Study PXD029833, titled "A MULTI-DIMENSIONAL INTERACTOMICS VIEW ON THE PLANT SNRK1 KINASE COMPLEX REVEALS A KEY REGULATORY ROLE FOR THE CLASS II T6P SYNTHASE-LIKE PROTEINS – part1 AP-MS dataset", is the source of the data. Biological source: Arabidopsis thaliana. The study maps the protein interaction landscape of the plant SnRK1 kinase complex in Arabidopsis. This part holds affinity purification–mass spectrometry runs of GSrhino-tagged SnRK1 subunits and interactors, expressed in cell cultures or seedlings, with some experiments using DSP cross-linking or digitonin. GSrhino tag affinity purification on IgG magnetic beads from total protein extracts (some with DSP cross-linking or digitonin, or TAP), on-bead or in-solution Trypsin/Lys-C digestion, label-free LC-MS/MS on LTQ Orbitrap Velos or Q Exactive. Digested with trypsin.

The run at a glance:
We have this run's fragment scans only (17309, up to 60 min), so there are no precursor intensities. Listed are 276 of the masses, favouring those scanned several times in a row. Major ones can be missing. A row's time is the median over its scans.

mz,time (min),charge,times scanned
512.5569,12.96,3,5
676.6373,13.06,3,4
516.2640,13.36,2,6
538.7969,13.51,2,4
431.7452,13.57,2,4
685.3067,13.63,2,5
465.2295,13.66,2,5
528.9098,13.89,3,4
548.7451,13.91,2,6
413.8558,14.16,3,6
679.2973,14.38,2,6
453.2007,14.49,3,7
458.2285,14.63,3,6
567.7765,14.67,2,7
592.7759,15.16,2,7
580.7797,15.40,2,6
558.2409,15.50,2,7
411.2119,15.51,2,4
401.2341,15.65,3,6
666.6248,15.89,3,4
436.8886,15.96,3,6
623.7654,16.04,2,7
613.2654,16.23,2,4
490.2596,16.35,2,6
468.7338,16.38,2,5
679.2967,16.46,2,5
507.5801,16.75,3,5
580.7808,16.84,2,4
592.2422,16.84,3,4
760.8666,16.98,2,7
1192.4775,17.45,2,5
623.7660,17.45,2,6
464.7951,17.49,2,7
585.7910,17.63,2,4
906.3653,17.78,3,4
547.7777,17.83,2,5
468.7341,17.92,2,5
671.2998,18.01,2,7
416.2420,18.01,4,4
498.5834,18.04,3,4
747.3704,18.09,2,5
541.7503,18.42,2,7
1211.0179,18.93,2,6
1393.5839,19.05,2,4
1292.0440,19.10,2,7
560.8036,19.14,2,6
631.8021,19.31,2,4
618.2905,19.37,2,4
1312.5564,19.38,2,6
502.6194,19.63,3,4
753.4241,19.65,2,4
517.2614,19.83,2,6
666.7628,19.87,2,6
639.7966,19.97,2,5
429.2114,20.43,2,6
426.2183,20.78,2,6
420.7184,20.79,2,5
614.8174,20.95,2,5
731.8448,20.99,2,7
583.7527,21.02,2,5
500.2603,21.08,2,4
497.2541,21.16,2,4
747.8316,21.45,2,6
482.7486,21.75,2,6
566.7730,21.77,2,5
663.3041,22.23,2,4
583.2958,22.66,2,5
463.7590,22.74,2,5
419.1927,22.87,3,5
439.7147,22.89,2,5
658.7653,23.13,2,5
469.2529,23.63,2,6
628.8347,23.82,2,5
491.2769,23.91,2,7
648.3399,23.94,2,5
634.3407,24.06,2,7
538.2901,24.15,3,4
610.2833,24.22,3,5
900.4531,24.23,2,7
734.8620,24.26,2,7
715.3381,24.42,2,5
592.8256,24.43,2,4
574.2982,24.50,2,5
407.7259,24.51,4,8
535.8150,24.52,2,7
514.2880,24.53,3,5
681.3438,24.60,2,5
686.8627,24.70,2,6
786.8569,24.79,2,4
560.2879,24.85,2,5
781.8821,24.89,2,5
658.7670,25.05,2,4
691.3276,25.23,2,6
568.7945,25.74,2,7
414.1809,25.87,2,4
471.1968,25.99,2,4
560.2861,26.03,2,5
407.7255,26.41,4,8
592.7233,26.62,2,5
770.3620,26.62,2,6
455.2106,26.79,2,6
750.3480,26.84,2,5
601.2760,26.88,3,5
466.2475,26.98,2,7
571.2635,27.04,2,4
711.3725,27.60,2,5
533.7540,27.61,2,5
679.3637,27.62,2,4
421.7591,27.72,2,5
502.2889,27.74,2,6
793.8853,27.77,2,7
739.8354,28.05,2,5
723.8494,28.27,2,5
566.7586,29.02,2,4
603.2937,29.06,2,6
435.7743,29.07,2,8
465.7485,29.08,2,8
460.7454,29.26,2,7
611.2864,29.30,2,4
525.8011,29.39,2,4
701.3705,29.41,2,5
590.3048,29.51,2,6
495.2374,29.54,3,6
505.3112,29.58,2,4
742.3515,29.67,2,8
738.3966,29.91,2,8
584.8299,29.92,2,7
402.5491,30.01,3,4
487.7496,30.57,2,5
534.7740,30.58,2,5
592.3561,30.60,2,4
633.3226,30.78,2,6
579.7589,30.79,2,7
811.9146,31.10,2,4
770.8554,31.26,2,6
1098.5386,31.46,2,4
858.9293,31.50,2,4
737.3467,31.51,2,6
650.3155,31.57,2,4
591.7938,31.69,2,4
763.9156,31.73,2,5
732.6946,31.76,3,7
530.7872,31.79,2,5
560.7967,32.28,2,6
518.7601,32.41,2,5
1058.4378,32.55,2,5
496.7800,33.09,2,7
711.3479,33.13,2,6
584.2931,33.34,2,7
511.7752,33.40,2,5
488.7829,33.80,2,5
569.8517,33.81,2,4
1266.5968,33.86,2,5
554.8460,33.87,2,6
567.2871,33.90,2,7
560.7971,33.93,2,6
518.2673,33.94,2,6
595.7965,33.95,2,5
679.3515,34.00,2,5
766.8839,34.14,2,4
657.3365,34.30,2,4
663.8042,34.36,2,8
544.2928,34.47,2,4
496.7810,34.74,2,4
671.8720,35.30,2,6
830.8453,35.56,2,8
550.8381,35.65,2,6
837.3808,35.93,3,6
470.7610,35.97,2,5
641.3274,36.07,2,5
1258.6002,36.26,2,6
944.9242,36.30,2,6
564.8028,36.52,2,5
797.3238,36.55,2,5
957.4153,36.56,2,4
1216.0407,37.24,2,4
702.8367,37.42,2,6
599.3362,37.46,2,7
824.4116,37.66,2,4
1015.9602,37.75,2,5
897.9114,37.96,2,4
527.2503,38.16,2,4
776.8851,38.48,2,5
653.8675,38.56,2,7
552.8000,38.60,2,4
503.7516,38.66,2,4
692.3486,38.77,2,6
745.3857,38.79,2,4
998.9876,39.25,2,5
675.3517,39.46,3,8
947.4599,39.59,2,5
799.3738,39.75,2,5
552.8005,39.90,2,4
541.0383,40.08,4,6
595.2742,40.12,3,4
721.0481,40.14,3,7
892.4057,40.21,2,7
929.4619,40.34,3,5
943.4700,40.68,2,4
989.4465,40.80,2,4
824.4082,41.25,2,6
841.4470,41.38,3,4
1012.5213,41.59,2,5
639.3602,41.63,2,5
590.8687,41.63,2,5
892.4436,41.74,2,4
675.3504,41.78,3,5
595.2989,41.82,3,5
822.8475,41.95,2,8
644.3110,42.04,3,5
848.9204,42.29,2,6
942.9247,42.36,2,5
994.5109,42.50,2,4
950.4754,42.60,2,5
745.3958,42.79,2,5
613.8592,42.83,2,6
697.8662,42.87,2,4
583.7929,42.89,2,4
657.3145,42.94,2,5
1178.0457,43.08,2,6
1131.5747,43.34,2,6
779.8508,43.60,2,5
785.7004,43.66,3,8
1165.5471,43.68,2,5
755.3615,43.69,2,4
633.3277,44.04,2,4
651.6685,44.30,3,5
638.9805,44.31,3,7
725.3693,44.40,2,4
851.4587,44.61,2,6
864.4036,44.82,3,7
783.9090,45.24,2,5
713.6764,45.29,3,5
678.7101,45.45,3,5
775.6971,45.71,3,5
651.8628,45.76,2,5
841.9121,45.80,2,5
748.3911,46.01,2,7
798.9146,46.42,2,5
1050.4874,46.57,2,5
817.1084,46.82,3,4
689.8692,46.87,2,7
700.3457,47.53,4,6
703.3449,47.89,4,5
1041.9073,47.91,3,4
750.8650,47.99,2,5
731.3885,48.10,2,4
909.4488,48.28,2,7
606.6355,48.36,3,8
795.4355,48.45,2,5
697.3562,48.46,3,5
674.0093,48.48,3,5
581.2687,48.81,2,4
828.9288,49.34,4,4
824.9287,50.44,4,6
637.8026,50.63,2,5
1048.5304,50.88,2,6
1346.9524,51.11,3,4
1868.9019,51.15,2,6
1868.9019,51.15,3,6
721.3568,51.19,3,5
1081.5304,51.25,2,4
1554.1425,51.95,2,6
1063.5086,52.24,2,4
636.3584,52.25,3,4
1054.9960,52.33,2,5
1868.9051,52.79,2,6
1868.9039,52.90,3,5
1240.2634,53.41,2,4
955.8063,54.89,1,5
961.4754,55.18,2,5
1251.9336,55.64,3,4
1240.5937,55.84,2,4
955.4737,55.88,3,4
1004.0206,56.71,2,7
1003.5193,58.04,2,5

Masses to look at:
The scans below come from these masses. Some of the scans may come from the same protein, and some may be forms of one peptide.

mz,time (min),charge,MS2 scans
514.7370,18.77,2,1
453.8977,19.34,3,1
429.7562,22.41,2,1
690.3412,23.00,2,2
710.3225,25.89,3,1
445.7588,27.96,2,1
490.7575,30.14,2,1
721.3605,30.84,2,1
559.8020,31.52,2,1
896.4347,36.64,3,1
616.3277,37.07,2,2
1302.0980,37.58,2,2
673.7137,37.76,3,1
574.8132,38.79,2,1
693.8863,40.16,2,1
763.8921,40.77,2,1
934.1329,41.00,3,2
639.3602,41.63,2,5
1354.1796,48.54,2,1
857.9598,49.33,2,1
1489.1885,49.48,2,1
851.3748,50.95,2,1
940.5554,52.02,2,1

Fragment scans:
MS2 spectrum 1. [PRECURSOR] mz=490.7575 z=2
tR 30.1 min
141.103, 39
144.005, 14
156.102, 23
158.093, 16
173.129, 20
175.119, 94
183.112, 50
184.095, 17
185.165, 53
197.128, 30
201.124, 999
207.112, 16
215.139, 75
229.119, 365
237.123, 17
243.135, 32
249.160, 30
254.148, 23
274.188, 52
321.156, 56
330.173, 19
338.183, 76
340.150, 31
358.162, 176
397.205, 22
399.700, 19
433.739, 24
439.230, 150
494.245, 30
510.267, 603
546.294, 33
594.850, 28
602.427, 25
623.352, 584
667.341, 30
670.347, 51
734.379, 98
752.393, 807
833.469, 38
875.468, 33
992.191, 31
Fragment ions: {"158.09": "y1-NH3", "175.12": "y1", "201.12": "a2", "215.14": "int LE-CO", "229.12": "b2", "243.14": "int LE", "321.16": "y2-NH3", "338.18": "y2", "340.15": "b3-H2O", "358.16": "b3", "439.23": "y3", "510.27": "y4", "623.35": "y5", "734.38": "y6-H2O", "752.39": "y6"}
Sequence: DLEIATYR
Assignment confidence: 85%
Runners-up: DIEIATYR (prob. 10%)

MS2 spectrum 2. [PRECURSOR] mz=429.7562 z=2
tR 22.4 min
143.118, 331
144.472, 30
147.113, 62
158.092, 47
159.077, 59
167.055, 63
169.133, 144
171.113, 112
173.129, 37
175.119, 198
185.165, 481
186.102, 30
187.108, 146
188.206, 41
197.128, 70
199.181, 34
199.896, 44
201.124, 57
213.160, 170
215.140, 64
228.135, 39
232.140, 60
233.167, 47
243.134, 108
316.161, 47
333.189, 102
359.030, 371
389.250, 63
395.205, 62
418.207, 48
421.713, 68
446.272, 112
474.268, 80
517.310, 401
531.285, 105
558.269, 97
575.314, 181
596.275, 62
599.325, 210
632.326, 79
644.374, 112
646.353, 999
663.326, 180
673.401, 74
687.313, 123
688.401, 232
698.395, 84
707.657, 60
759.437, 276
Fragment ions: {"158.09": "y1-NH3", "159.08": "int AS", "175.12": "y1", "185.17": "a2", "213.16": "b2", "215.14": "int LE-CO", "243.13": "int LE", "316.16": "y3-NH3", "333.19": "y3", "446.27": "y4", "517.31": "y5", "646.35": "y6", "759.44": "y7"}
Sequence: VLEAIASR
Assignment confidence: 99%
Runners-up: none close

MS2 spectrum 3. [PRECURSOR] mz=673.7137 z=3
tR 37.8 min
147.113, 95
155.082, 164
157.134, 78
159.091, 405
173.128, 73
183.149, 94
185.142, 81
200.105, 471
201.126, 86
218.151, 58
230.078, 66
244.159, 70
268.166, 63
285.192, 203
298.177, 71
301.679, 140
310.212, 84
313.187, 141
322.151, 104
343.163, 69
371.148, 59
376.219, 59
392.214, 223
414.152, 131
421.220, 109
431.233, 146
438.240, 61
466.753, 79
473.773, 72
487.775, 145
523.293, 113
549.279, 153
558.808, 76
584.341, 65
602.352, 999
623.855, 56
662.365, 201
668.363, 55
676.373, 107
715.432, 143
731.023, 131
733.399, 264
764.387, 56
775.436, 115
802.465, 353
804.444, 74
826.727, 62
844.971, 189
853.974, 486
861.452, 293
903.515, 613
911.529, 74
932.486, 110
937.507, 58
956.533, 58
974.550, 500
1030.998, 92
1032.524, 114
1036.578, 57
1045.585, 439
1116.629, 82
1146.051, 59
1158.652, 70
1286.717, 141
Fragment ions: {"147.11": "y1", "200.11": "b3", "285.19": "a4", "298.18": "int LPS", "301.68": "y6++", "313.19": "b4", "322.15": "int PSH", "392.21": "y4", "421.22": "int PSHV", "431.23": "b9++", "487.78": "b10++", "523.29": "b11++", "549.28": "int PSHVQ", "558.81": "b12++", "584.34": "y6-H2O", "602.35": "y6", "662.37": "int PSHVQL", "715.43": "y7", "733.40": "b8", "802.47": "y8", "844.97": "y17-H2O++", "853.97": "y17++", "861.45": "b9", "903.52": "y9", "956.53": "b10-H2O", "974.55": "b10", "1045.59": "b11", "1286.72": "y13"}
Sequence: AGALPSHVQLAATSLPISGTK
Assignment confidence: 99%
Runners-up: none close

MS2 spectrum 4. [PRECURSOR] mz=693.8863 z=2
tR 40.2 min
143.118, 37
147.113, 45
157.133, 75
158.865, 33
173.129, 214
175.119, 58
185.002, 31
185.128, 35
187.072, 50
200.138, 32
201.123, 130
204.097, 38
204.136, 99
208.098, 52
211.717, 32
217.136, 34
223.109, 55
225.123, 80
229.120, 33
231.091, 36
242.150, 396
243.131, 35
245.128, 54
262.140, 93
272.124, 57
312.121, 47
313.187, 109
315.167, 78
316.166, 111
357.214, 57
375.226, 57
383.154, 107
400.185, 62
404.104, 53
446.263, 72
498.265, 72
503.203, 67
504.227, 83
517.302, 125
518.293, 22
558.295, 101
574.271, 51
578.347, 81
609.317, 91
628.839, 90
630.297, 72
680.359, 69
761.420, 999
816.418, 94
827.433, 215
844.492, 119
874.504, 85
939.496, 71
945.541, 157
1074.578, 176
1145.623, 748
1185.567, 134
Fragment ions: {"147.11": "y1", "157.13": "int AL-CO", "185.13": "int AL", "187.07": "int EG", "204.14": "y2", "217.14": "int PF-CO", "225.12": "b2-NH3", "242.15": "b2", "245.13": "int PF", "272.12": "int AEA", "313.19": "b3", "315.17": "y3-H2O", "316.17": "int PFA", "400.19": "int QAEA", "446.26": "y4", "517.30": "y5", "558.30": "int PFALE", "761.42": "y7", "874.50": "y8", "945.54": "y9", "1074.58": "y10", "1145.62": "y11"}
Sequence: IQAEALPFALEGK
Assignment confidence: 99%
Runners-up: none close

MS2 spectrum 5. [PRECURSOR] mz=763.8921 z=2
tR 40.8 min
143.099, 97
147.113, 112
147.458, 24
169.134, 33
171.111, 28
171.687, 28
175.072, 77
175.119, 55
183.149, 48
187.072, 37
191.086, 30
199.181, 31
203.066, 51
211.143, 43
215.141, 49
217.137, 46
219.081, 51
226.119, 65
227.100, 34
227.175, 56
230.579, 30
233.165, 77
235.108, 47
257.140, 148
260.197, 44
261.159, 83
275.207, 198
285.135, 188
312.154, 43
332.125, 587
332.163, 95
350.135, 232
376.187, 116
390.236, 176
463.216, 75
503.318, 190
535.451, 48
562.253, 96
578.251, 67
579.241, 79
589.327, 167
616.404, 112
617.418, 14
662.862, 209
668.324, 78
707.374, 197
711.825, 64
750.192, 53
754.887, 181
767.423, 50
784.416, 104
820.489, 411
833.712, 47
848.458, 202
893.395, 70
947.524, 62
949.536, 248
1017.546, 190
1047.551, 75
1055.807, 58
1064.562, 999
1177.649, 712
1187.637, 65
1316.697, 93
Fragment ions: {"147.11": "y1", "175.07": "a2", "187.07": "int EG", "199.18": "int IL-CO", "203.07": "b2", "227.18": "int IL", "233.17": "int FL-CO", "235.11": "int SF", "261.16": "int FL", "275.21": "y2", "332.13": "b3-H2O", "350.14": "b3", "376.19": "int FLD", "390.24": "y3", "463.22": "b4", "503.32": "y4", "578.25": "b5", "589.33": "y10++", "616.40": "y5", "662.86": "y11++", "754.89": "prec-H2O++", "820.49": "y7", "949.54": "y8", "1064.56": "y9", "1177.65": "y10"}
Sequence: DSFLDEGFILDKK
Assignment confidence: 99%
Runners-up: none close

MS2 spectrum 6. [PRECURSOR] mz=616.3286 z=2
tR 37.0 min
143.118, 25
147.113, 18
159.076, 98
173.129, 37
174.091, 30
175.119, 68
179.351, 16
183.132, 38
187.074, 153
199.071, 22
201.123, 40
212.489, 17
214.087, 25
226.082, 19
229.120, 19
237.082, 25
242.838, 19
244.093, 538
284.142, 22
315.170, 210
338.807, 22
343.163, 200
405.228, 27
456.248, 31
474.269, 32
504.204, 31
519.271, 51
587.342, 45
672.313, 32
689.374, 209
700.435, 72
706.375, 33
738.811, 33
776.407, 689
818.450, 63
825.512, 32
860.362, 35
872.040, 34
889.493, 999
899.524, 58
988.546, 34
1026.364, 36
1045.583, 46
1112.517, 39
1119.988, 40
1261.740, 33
Fragment ions: {"159.08": "a2", "173.13": "int IS-CO", "175.12": "y1", "187.07": "b2", "201.12": "int IS", "226.08": "b3-H2O", "244.09": "b3", "343.16": "b4", "405.23": "y3", "456.25": "b5", "519.27": "y4", "689.37": "y6", "776.41": "y7", "889.49": "y8", "1045.58": "y10"}
Sequence: DAGVISGLNVMR
Assignment confidence: 99%
Runners-up: none close

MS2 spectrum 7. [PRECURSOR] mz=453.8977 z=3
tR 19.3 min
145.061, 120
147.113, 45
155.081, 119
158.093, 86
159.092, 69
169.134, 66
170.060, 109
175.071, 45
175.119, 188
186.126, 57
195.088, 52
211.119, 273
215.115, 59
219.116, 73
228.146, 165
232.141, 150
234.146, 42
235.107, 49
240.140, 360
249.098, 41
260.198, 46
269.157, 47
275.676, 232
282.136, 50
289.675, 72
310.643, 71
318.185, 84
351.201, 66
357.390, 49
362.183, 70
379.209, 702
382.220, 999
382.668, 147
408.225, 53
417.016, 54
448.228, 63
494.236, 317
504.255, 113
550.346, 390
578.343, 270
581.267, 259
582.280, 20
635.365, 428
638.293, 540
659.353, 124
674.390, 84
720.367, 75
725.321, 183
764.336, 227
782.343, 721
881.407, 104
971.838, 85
Fragment ions: {"145.06": "int GS", "155.08": "int PG", "158.09": "y1-NH3", "175.12": "y1", "211.12": "b2-NH3", "215.12": "y2-NH3", "228.15": "b2", "232.14": "y2", "240.14": "b5++", "282.14": "y5-H2O++", "289.68": "b6++", "310.64": "y6-H2O++", "318.19": "b7++", "351.20": "int PGPV", "362.18": "y3-NH3", "379.21": "y3", "382.22": "b4", "382.67": "y8-H2O++", "408.23": "int PGPVG", "494.24": "y4", "550.35": "a6", "578.34": "b6", "581.27": "y5", "635.37": "b7", "638.29": "y6", "725.32": "y7", "764.34": "y8-H2O", "782.34": "y8", "881.41": "y9"}
Sequence: ARPGPVGSGSDFGR
Assignment confidence: 99%
Runners-up: none close

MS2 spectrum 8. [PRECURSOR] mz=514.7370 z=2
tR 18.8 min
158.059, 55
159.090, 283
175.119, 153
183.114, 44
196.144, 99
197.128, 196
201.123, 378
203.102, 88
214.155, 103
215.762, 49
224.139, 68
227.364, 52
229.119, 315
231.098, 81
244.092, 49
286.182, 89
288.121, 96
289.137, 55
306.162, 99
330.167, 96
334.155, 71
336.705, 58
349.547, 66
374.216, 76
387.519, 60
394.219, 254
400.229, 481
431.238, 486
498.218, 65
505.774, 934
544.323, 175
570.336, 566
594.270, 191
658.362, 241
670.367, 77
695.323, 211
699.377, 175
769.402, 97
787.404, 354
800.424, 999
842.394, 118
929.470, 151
Fragment ions: no ion series assigned
Sequence: no reliable match

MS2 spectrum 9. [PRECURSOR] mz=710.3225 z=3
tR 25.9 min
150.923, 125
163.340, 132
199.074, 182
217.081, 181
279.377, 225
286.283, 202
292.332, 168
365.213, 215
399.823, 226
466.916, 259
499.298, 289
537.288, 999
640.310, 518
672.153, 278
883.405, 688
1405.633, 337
Fragment ions: {"199.07": "b2-H2O", "217.08": "b2", "537.29": "y4", "640.31": "y11++", "883.41": "y16++"}
Sequence: ESFPTSSNPDSTDNIPHQR
Assignment confidence: 60%
Runners-up: none close

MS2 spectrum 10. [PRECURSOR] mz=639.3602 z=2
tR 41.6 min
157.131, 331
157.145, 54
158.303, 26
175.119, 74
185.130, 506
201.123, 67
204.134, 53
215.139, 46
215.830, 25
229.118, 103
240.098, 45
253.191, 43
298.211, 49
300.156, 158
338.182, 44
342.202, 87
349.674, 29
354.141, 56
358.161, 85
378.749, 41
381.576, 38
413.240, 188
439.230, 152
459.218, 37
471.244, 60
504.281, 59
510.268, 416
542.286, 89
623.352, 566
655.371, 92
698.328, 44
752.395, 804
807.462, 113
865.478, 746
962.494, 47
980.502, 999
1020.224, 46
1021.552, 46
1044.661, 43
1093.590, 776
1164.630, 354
Compared with scan 1, this peptide measures about 297.21 Da heavier. Shared peaks include scan 1's y1, y2, y3, y4, y5 and y6. Moved by the same mass: scan 1's b3 to 655.37 (b6 here).
Fragment ions: {"157.13": "a2", "175.12": "y1", "185.13": "b2", "201.12": "int LD-CO", "229.12": "int LD", "298.21": "b3", "300.16": "int ALD", "338.18": "y2", "342.20": "int LDL", "358.16": "int DLE", "413.24": "b4", "439.23": "y3", "471.24": "int LDLE", "510.27": "y4", "623.35": "y5", "655.37": "b6", "752.40": "y6", "865.48": "y7", "962.49": "y8-H2O", "980.50": "y8", "1093.59": "y9", "1164.63": "y10"}
Sequence: LALDLEIATYR
Assignment confidence: 70%
Runners-up: LALDIEIATYR (prob. 30%)

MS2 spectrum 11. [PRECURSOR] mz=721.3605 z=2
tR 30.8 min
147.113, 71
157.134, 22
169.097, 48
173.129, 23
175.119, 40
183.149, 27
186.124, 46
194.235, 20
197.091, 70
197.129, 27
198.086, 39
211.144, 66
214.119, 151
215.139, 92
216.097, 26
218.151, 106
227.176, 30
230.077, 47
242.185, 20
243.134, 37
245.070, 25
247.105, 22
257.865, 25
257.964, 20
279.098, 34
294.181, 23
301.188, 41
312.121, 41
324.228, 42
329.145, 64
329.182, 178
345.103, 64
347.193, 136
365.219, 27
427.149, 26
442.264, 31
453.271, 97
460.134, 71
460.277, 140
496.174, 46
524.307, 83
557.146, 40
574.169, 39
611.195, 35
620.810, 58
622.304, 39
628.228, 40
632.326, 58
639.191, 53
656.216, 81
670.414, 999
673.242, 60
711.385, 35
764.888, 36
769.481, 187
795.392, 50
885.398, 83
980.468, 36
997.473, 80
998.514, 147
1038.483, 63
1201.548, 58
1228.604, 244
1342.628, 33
Fragment ions: {"147.11": "y1", "183.15": "int PI-CO", "186.12": "a2", "197.09": "b2-NH3", "197.13": "int VP", "211.14": "int PI", "214.12": "b2", "215.14": "int IE-CO", "218.15": "y2", "227.18": "int II", "230.08": "int ND", "243.13": "int IE", "312.12": "b3-NH3", "324.23": "int PII", "329.15": "b3", "329.18": "y3-H2O", "345.10": "int NDD", "347.19": "y3", "427.15": "b4-NH3", "442.26": "y4-H2O", "453.27": "int PIIE", "460.13": "int DDND", "460.28": "y4", "524.31": "int PIIEA", "656.22": "b6-NH3", "670.41": "y6", "673.24": "b6", "769.48": "y7", "1228.60": "y11"}
Sequence: VNDDNDVPIIEAK
Assignment confidence: 99%
Runners-up: none close

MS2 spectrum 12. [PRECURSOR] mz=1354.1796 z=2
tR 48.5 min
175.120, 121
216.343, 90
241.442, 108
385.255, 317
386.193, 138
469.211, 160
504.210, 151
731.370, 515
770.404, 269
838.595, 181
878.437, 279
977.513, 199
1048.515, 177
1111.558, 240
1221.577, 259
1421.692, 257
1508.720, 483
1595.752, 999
Fragment ions: no ion series assigned
Sequence: unknown

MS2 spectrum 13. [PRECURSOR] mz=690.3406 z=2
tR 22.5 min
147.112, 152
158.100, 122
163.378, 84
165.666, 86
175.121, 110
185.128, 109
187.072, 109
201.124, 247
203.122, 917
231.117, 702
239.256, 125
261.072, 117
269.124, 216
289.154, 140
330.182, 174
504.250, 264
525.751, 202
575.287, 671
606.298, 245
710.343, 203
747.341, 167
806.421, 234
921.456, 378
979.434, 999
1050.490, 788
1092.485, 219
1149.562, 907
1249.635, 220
Fragment ions: {"147.11": "y1", "201.12": "int SL", "203.12": "a2", "231.12": "b2", "330.18": "b3", "525.75": "y9++", "575.29": "y10++", "606.30": "y5", "806.42": "y7", "921.46": "y8", "1050.49": "y9", "1149.56": "y10"}
Sequence: MVVEDSLKDSEK
Assignment confidence: 99%
Runners-up: none close

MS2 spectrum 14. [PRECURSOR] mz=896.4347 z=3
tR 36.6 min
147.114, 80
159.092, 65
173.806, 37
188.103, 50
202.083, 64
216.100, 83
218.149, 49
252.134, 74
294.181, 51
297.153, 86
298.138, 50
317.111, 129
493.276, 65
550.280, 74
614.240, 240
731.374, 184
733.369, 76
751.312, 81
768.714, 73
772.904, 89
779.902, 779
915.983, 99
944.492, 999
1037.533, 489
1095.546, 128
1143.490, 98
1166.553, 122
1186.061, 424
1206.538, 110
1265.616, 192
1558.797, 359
Fragment ions: {"147.11": "y1", "159.09": "W immonium", "202.08": "int SN", "294.18": "int PPV", "298.14": "b3", "317.11": "int SND", "614.24": "b6", "731.37": "y12++", "779.90": "y13++", "915.98": "y16++", "944.49": "y17++", "1037.53": "y8", "1166.55": "y9", "1265.62": "y10", "1558.80": "y13"}
Sequence: (pyro)-QSVSNDWGGSKPPVVEEDKEFLEK
Assignment confidence: 90%
Runners-up: none close

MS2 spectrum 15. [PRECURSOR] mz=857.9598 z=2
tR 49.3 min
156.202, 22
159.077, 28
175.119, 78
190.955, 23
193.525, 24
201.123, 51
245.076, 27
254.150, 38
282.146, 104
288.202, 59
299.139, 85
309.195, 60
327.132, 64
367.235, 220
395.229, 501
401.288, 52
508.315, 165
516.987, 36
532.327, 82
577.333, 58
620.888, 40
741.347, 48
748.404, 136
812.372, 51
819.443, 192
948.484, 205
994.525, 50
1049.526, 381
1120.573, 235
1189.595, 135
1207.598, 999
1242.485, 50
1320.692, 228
Fragment ions: {"159.08": "int SA", "175.12": "y1", "201.12": "int LS", "254.15": "a3", "282.15": "b3", "288.20": "y2", "367.24": "a4", "395.23": "b4", "401.29": "y3", "508.32": "b5", "532.33": "y4", "577.33": "b6-H2O", "748.40": "y6", "819.44": "y7", "948.48": "y8", "1049.53": "y9", "1120.57": "y10", "1189.60": "y11-H2O", "1207.60": "y11", "1320.69": "y12"}
Sequence: (pyro)-QAVLLSATEASEMILR
Assignment confidence: 99%
Runners-up: none close

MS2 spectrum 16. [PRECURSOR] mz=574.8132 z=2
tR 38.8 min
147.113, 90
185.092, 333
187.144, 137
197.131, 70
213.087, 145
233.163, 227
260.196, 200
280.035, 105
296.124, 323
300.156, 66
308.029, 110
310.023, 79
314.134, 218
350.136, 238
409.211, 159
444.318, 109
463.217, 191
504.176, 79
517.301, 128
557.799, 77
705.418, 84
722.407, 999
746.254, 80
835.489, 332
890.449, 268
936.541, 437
Fragment ions: {"147.11": "y1", "185.09": "a2", "213.09": "b2", "260.20": "y2", "296.12": "b3-H2O", "300.16": "int DAL", "314.13": "b3", "350.14": "int YDA", "409.21": "b4-H2O", "444.32": "y4", "463.22": "int IYDA", "517.30": "y9++", "722.41": "y6", "835.49": "y7", "936.54": "y8"}
Sequence: DPTIYDALIK
Assignment confidence: 99%
Runners-up: none close

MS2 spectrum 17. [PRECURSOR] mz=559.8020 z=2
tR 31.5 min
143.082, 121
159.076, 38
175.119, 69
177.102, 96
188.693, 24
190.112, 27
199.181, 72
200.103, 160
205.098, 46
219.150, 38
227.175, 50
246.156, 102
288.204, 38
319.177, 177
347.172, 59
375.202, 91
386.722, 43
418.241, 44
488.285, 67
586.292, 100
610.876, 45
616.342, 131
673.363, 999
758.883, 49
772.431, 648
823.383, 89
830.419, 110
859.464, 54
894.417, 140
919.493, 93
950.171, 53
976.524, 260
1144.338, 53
Fragment ions: {"143.08": "b2", "175.12": "y1", "177.10": "int GF-CO", "200.10": "b3", "205.10": "int GF", "246.16": "y2", "319.18": "a4", "347.17": "b4", "375.20": "y3", "386.72": "y7++", "488.29": "y4", "616.34": "y5", "673.36": "y6", "772.43": "y7", "919.49": "y8", "976.52": "y9"}
Sequence: AAGFVGQLEAR
Assignment confidence: 99%
Runners-up: none close

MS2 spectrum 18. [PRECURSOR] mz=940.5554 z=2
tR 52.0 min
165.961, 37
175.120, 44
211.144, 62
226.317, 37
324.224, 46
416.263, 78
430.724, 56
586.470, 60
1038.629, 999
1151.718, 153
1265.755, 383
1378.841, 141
Fragment ions: {"175.12": "y1", "211.14": "int PL", "416.26": "y4", "1038.63": "y10", "1151.72": "y11", "1265.76": "y12", "1378.84": "y13"}
Sequence: FGSPLLNLPEVAIIALGR
Assignment confidence: 90%
Runners-up: none close

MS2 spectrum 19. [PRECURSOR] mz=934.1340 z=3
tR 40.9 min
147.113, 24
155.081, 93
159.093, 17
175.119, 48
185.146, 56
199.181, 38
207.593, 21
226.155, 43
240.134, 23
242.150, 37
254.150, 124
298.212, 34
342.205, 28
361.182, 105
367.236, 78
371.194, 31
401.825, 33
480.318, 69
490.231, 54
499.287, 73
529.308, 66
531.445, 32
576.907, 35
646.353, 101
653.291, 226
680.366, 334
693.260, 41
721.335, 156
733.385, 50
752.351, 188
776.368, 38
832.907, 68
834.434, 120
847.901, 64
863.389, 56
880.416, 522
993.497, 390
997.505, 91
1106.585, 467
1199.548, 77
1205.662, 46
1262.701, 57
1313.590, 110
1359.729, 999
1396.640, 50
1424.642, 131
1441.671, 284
Fragment ions: {"155.08": "int PG", "175.12": "y1", "240.13": "b2-H2O", "242.15": "int QI", "254.15": "int PGV", "361.18": "y3", "367.24": "int PGVL", "371.19": "int EQI", "480.32": "int PGVLI", "490.23": "y4", "499.29": "b4", "646.35": "b5", "653.29": "y5", "680.37": "y12++", "721.34": "b12++", "733.39": "b6", "752.35": "y6", "834.43": "b7", "847.90": "b15++", "863.39": "y7-NH3", "880.42": "y7", "993.50": "y8", "997.51": "b8", "1106.59": "y9", "1199.55": "b10", "1205.66": "y10", "1313.59": "b11", "1359.73": "y12", "1424.64": "b12-NH3", "1441.67": "b12"}
Sequence: KEQIFSTYSDNQPGVLIQVYEGER
Assignment confidence: 99%
Runners-up: none close

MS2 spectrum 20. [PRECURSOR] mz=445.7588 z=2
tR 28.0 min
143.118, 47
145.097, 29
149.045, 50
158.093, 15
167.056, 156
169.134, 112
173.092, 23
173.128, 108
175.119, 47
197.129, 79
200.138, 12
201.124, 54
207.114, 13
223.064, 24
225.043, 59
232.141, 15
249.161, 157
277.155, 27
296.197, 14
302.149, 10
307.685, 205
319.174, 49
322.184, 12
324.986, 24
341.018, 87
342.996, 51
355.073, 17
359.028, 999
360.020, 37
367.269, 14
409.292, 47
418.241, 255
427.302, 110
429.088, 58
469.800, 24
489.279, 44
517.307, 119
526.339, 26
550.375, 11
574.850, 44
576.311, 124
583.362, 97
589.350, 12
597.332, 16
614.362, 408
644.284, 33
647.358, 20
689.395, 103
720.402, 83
Fragment ions: {"158.09": "y1-NH3", "175.12": "y1", "232.14": "y2", "249.16": "a2", "277.16": "b2", "296.20": "int PVV", "302.15": "y3-NH3", "307.69": "y6++", "319.17": "y3", "418.24": "y4", "517.31": "y5", "597.33": "y6-NH3", "614.36": "y6"}
Sequence: YLPVVSGR
Assignment confidence: 99%
Runners-up: none close

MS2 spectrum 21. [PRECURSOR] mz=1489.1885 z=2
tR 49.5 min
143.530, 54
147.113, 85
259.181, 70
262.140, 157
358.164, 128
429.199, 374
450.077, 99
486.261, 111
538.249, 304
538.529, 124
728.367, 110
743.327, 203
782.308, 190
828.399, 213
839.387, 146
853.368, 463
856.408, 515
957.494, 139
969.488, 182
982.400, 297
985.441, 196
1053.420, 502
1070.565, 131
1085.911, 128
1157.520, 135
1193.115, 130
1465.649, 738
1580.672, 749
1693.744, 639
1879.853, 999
Fragment ions: {"147.11": "y1", "262.14": "y2", "358.16": "b3", "429.20": "b4", "538.25": "y4", "782.31": "y6", "839.39": "b8-NH3", "853.37": "y7", "856.41": "b8", "969.49": "b9", "982.40": "y8", "1053.42": "y9", "1465.65": "y13", "1580.67": "y14", "1693.74": "y15", "1879.85": "y16"}
Sequence: IEDAIDQAIEWLDGNQLAEADEFEDK
Assignment confidence: 99%
Runners-up: none close

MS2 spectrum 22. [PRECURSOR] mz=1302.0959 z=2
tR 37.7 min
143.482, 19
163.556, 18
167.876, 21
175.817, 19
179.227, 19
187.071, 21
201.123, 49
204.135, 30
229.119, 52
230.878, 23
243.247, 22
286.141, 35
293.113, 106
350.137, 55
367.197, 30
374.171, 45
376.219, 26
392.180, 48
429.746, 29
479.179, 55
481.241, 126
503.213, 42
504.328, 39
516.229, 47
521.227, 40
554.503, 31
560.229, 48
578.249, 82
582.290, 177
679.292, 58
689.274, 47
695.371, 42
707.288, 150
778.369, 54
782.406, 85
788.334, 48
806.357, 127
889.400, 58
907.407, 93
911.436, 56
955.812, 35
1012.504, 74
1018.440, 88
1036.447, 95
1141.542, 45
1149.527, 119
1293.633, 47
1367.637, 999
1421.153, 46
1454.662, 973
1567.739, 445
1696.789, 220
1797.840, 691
Fragment ions: {"187.07": "int EG", "201.12": "a2", "204.14": "y2", "229.12": "b2", "286.14": "int GEV", "293.11": "int YE", "350.14": "int YEG", "367.20": "y3", "374.17": "b3-H2O", "392.18": "b3", "479.18": "int YEGE", "481.24": "y5", "503.21": "b4-H2O", "521.23": "b4", "560.23": "b5-H2O", "578.25": "b5", "582.29": "y6", "679.29": "a6", "689.27": "b6-H2O", "695.37": "y7", "707.29": "b6", "782.41": "y8", "806.36": "b7", "889.40": "b8-H2O", "907.41": "b8", "911.44": "y9", "1012.50": "y10", "1018.44": "b9-H2O", "1036.45": "b9", "1141.54": "y11", "1149.53": "b10", "1367.64": "y13", "1454.66": "y14", "1567.74": "y15", "1696.79": "y16", "1797.84": "y17"}
Sequence: EVYEGEVTELSPEETESLTGGYGK
Assignment confidence: 99%
Runners-up: none close

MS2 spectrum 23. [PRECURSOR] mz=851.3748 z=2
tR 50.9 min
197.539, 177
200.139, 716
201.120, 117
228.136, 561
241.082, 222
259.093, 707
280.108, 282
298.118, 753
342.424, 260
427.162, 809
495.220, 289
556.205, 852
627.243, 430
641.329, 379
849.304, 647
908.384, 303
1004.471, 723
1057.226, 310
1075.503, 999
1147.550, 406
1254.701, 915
Fragment ions: {"241.08": "int EE-H2O", "259.09": "int EE", "280.11": "b2-H2O", "298.12": "b2", "427.16": "b3", "495.22": "int FFEA", "556.21": "b4", "627.24": "b5", "641.33": "y5", "1004.47": "y8", "1075.50": "y9"}
Sequence: (pyro)-QWEEAATDFFEAFK
Assignment confidence: 90%
Runners-up: none close

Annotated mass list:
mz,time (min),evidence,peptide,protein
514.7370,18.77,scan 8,unknown,-
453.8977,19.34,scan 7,ARPGPVGSGSDFGR,Uncharacterized protein (A0A178VBF3)
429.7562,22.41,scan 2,VLEAIASR,PMD2
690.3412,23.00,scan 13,MVVEDSLKDSEK,PMD2
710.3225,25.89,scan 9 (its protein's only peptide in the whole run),ESFPTSSNPDSTDNIPHQR (uncertain),"hypothetical protein (A0A384LCJ3), if the peptide is right (rests on one peptide)"
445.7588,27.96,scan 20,YLPVVSGR,At2g37990
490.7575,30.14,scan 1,DLEIATYR,"KRT1 of Homo sapiens (or a close relative), a contaminant"
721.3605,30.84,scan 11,VNDDNDVPIIEAK,At2g37990
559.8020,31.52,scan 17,AAGFVGQLEAR,RIN1
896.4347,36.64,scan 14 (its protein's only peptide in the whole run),(pyro)-QSVSNDWGGSKPPVVEEDKEFLEK,SNX2A (or a close relative) (rests on one peptide)
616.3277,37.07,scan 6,DAGVISGLNVMR,HSP70-4
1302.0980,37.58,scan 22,EVYEGEVTELSPEETESLTGGYGK,RIN1
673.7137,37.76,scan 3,AGALPSHVQLAATSLPISGTK,At2g37990
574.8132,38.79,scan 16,DPTIYDALIK,RIN1
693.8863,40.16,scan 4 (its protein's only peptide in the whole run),IQAEALPFALEGK,RH10 (rests on one peptide)
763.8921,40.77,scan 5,DSFLDEGFILDKK,CCT2
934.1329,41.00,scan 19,KEQIFSTYSDNQPGVLIQVYEGER,HSP70-4
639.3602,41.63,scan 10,LALDLEIATYR (I or L uncertain),"KRT1 of Homo sapiens (or a close relative), a contaminant"
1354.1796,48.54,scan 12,unknown,-
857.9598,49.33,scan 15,(pyro)-QAVLLSATEASEMILR,CCT2
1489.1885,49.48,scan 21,IEDAIDQAIEWLDGNQLAEADEFEDK,HSP70-4
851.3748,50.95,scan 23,(pyro)-QWEEAATDFFEAFK,CSN2
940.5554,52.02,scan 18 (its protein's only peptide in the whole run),FGSPLLNLPEVAIIALGR,BCE2 (rests on one peptide)

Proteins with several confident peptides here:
- Scans 1 and 10: 2 peptides of Keratin, type II cytoskeletal 1 (KRT1, P04264, Homo sapiens), a common contaminant. These scans cover residues 473-483 of its 644 residues.
- Scans 2 and 13: 2 peptides of Peroxisomal and mitochondrial division factor 2 (PMD2, Q9SHJ6). These scans cover residues 96-103 and 235-246 of its 323 residues.
- Scans 3, 11 and 20: 3 peptides of Ribosome biogenesis regulatory protein homolog (At2g37990, Q9SH88). These scans cover residues 129-141, 179-199 and 246-253 of its 318 residues.
- Scans 5 and 15: 2 peptides of T-complex protein 1 subunit beta (CCT2, Q940P8). These scans cover residues 206-218 and 496-511 of its 527 residues.
- Scans 6, 19 and 21: 3 peptides of Heat shock 70 kDa protein 4 (HSP70-4, Q9LHA8). These scans cover residues 164-175, 430-453 and 576-601 of its 650 residues.
- Scans 16, 17 and 22: 3 peptides of RuvB-like protein 1 (RIN1, Q9FMR9). These scans cover residues 39-49, 132-155 and 176-185 of its 458 residues.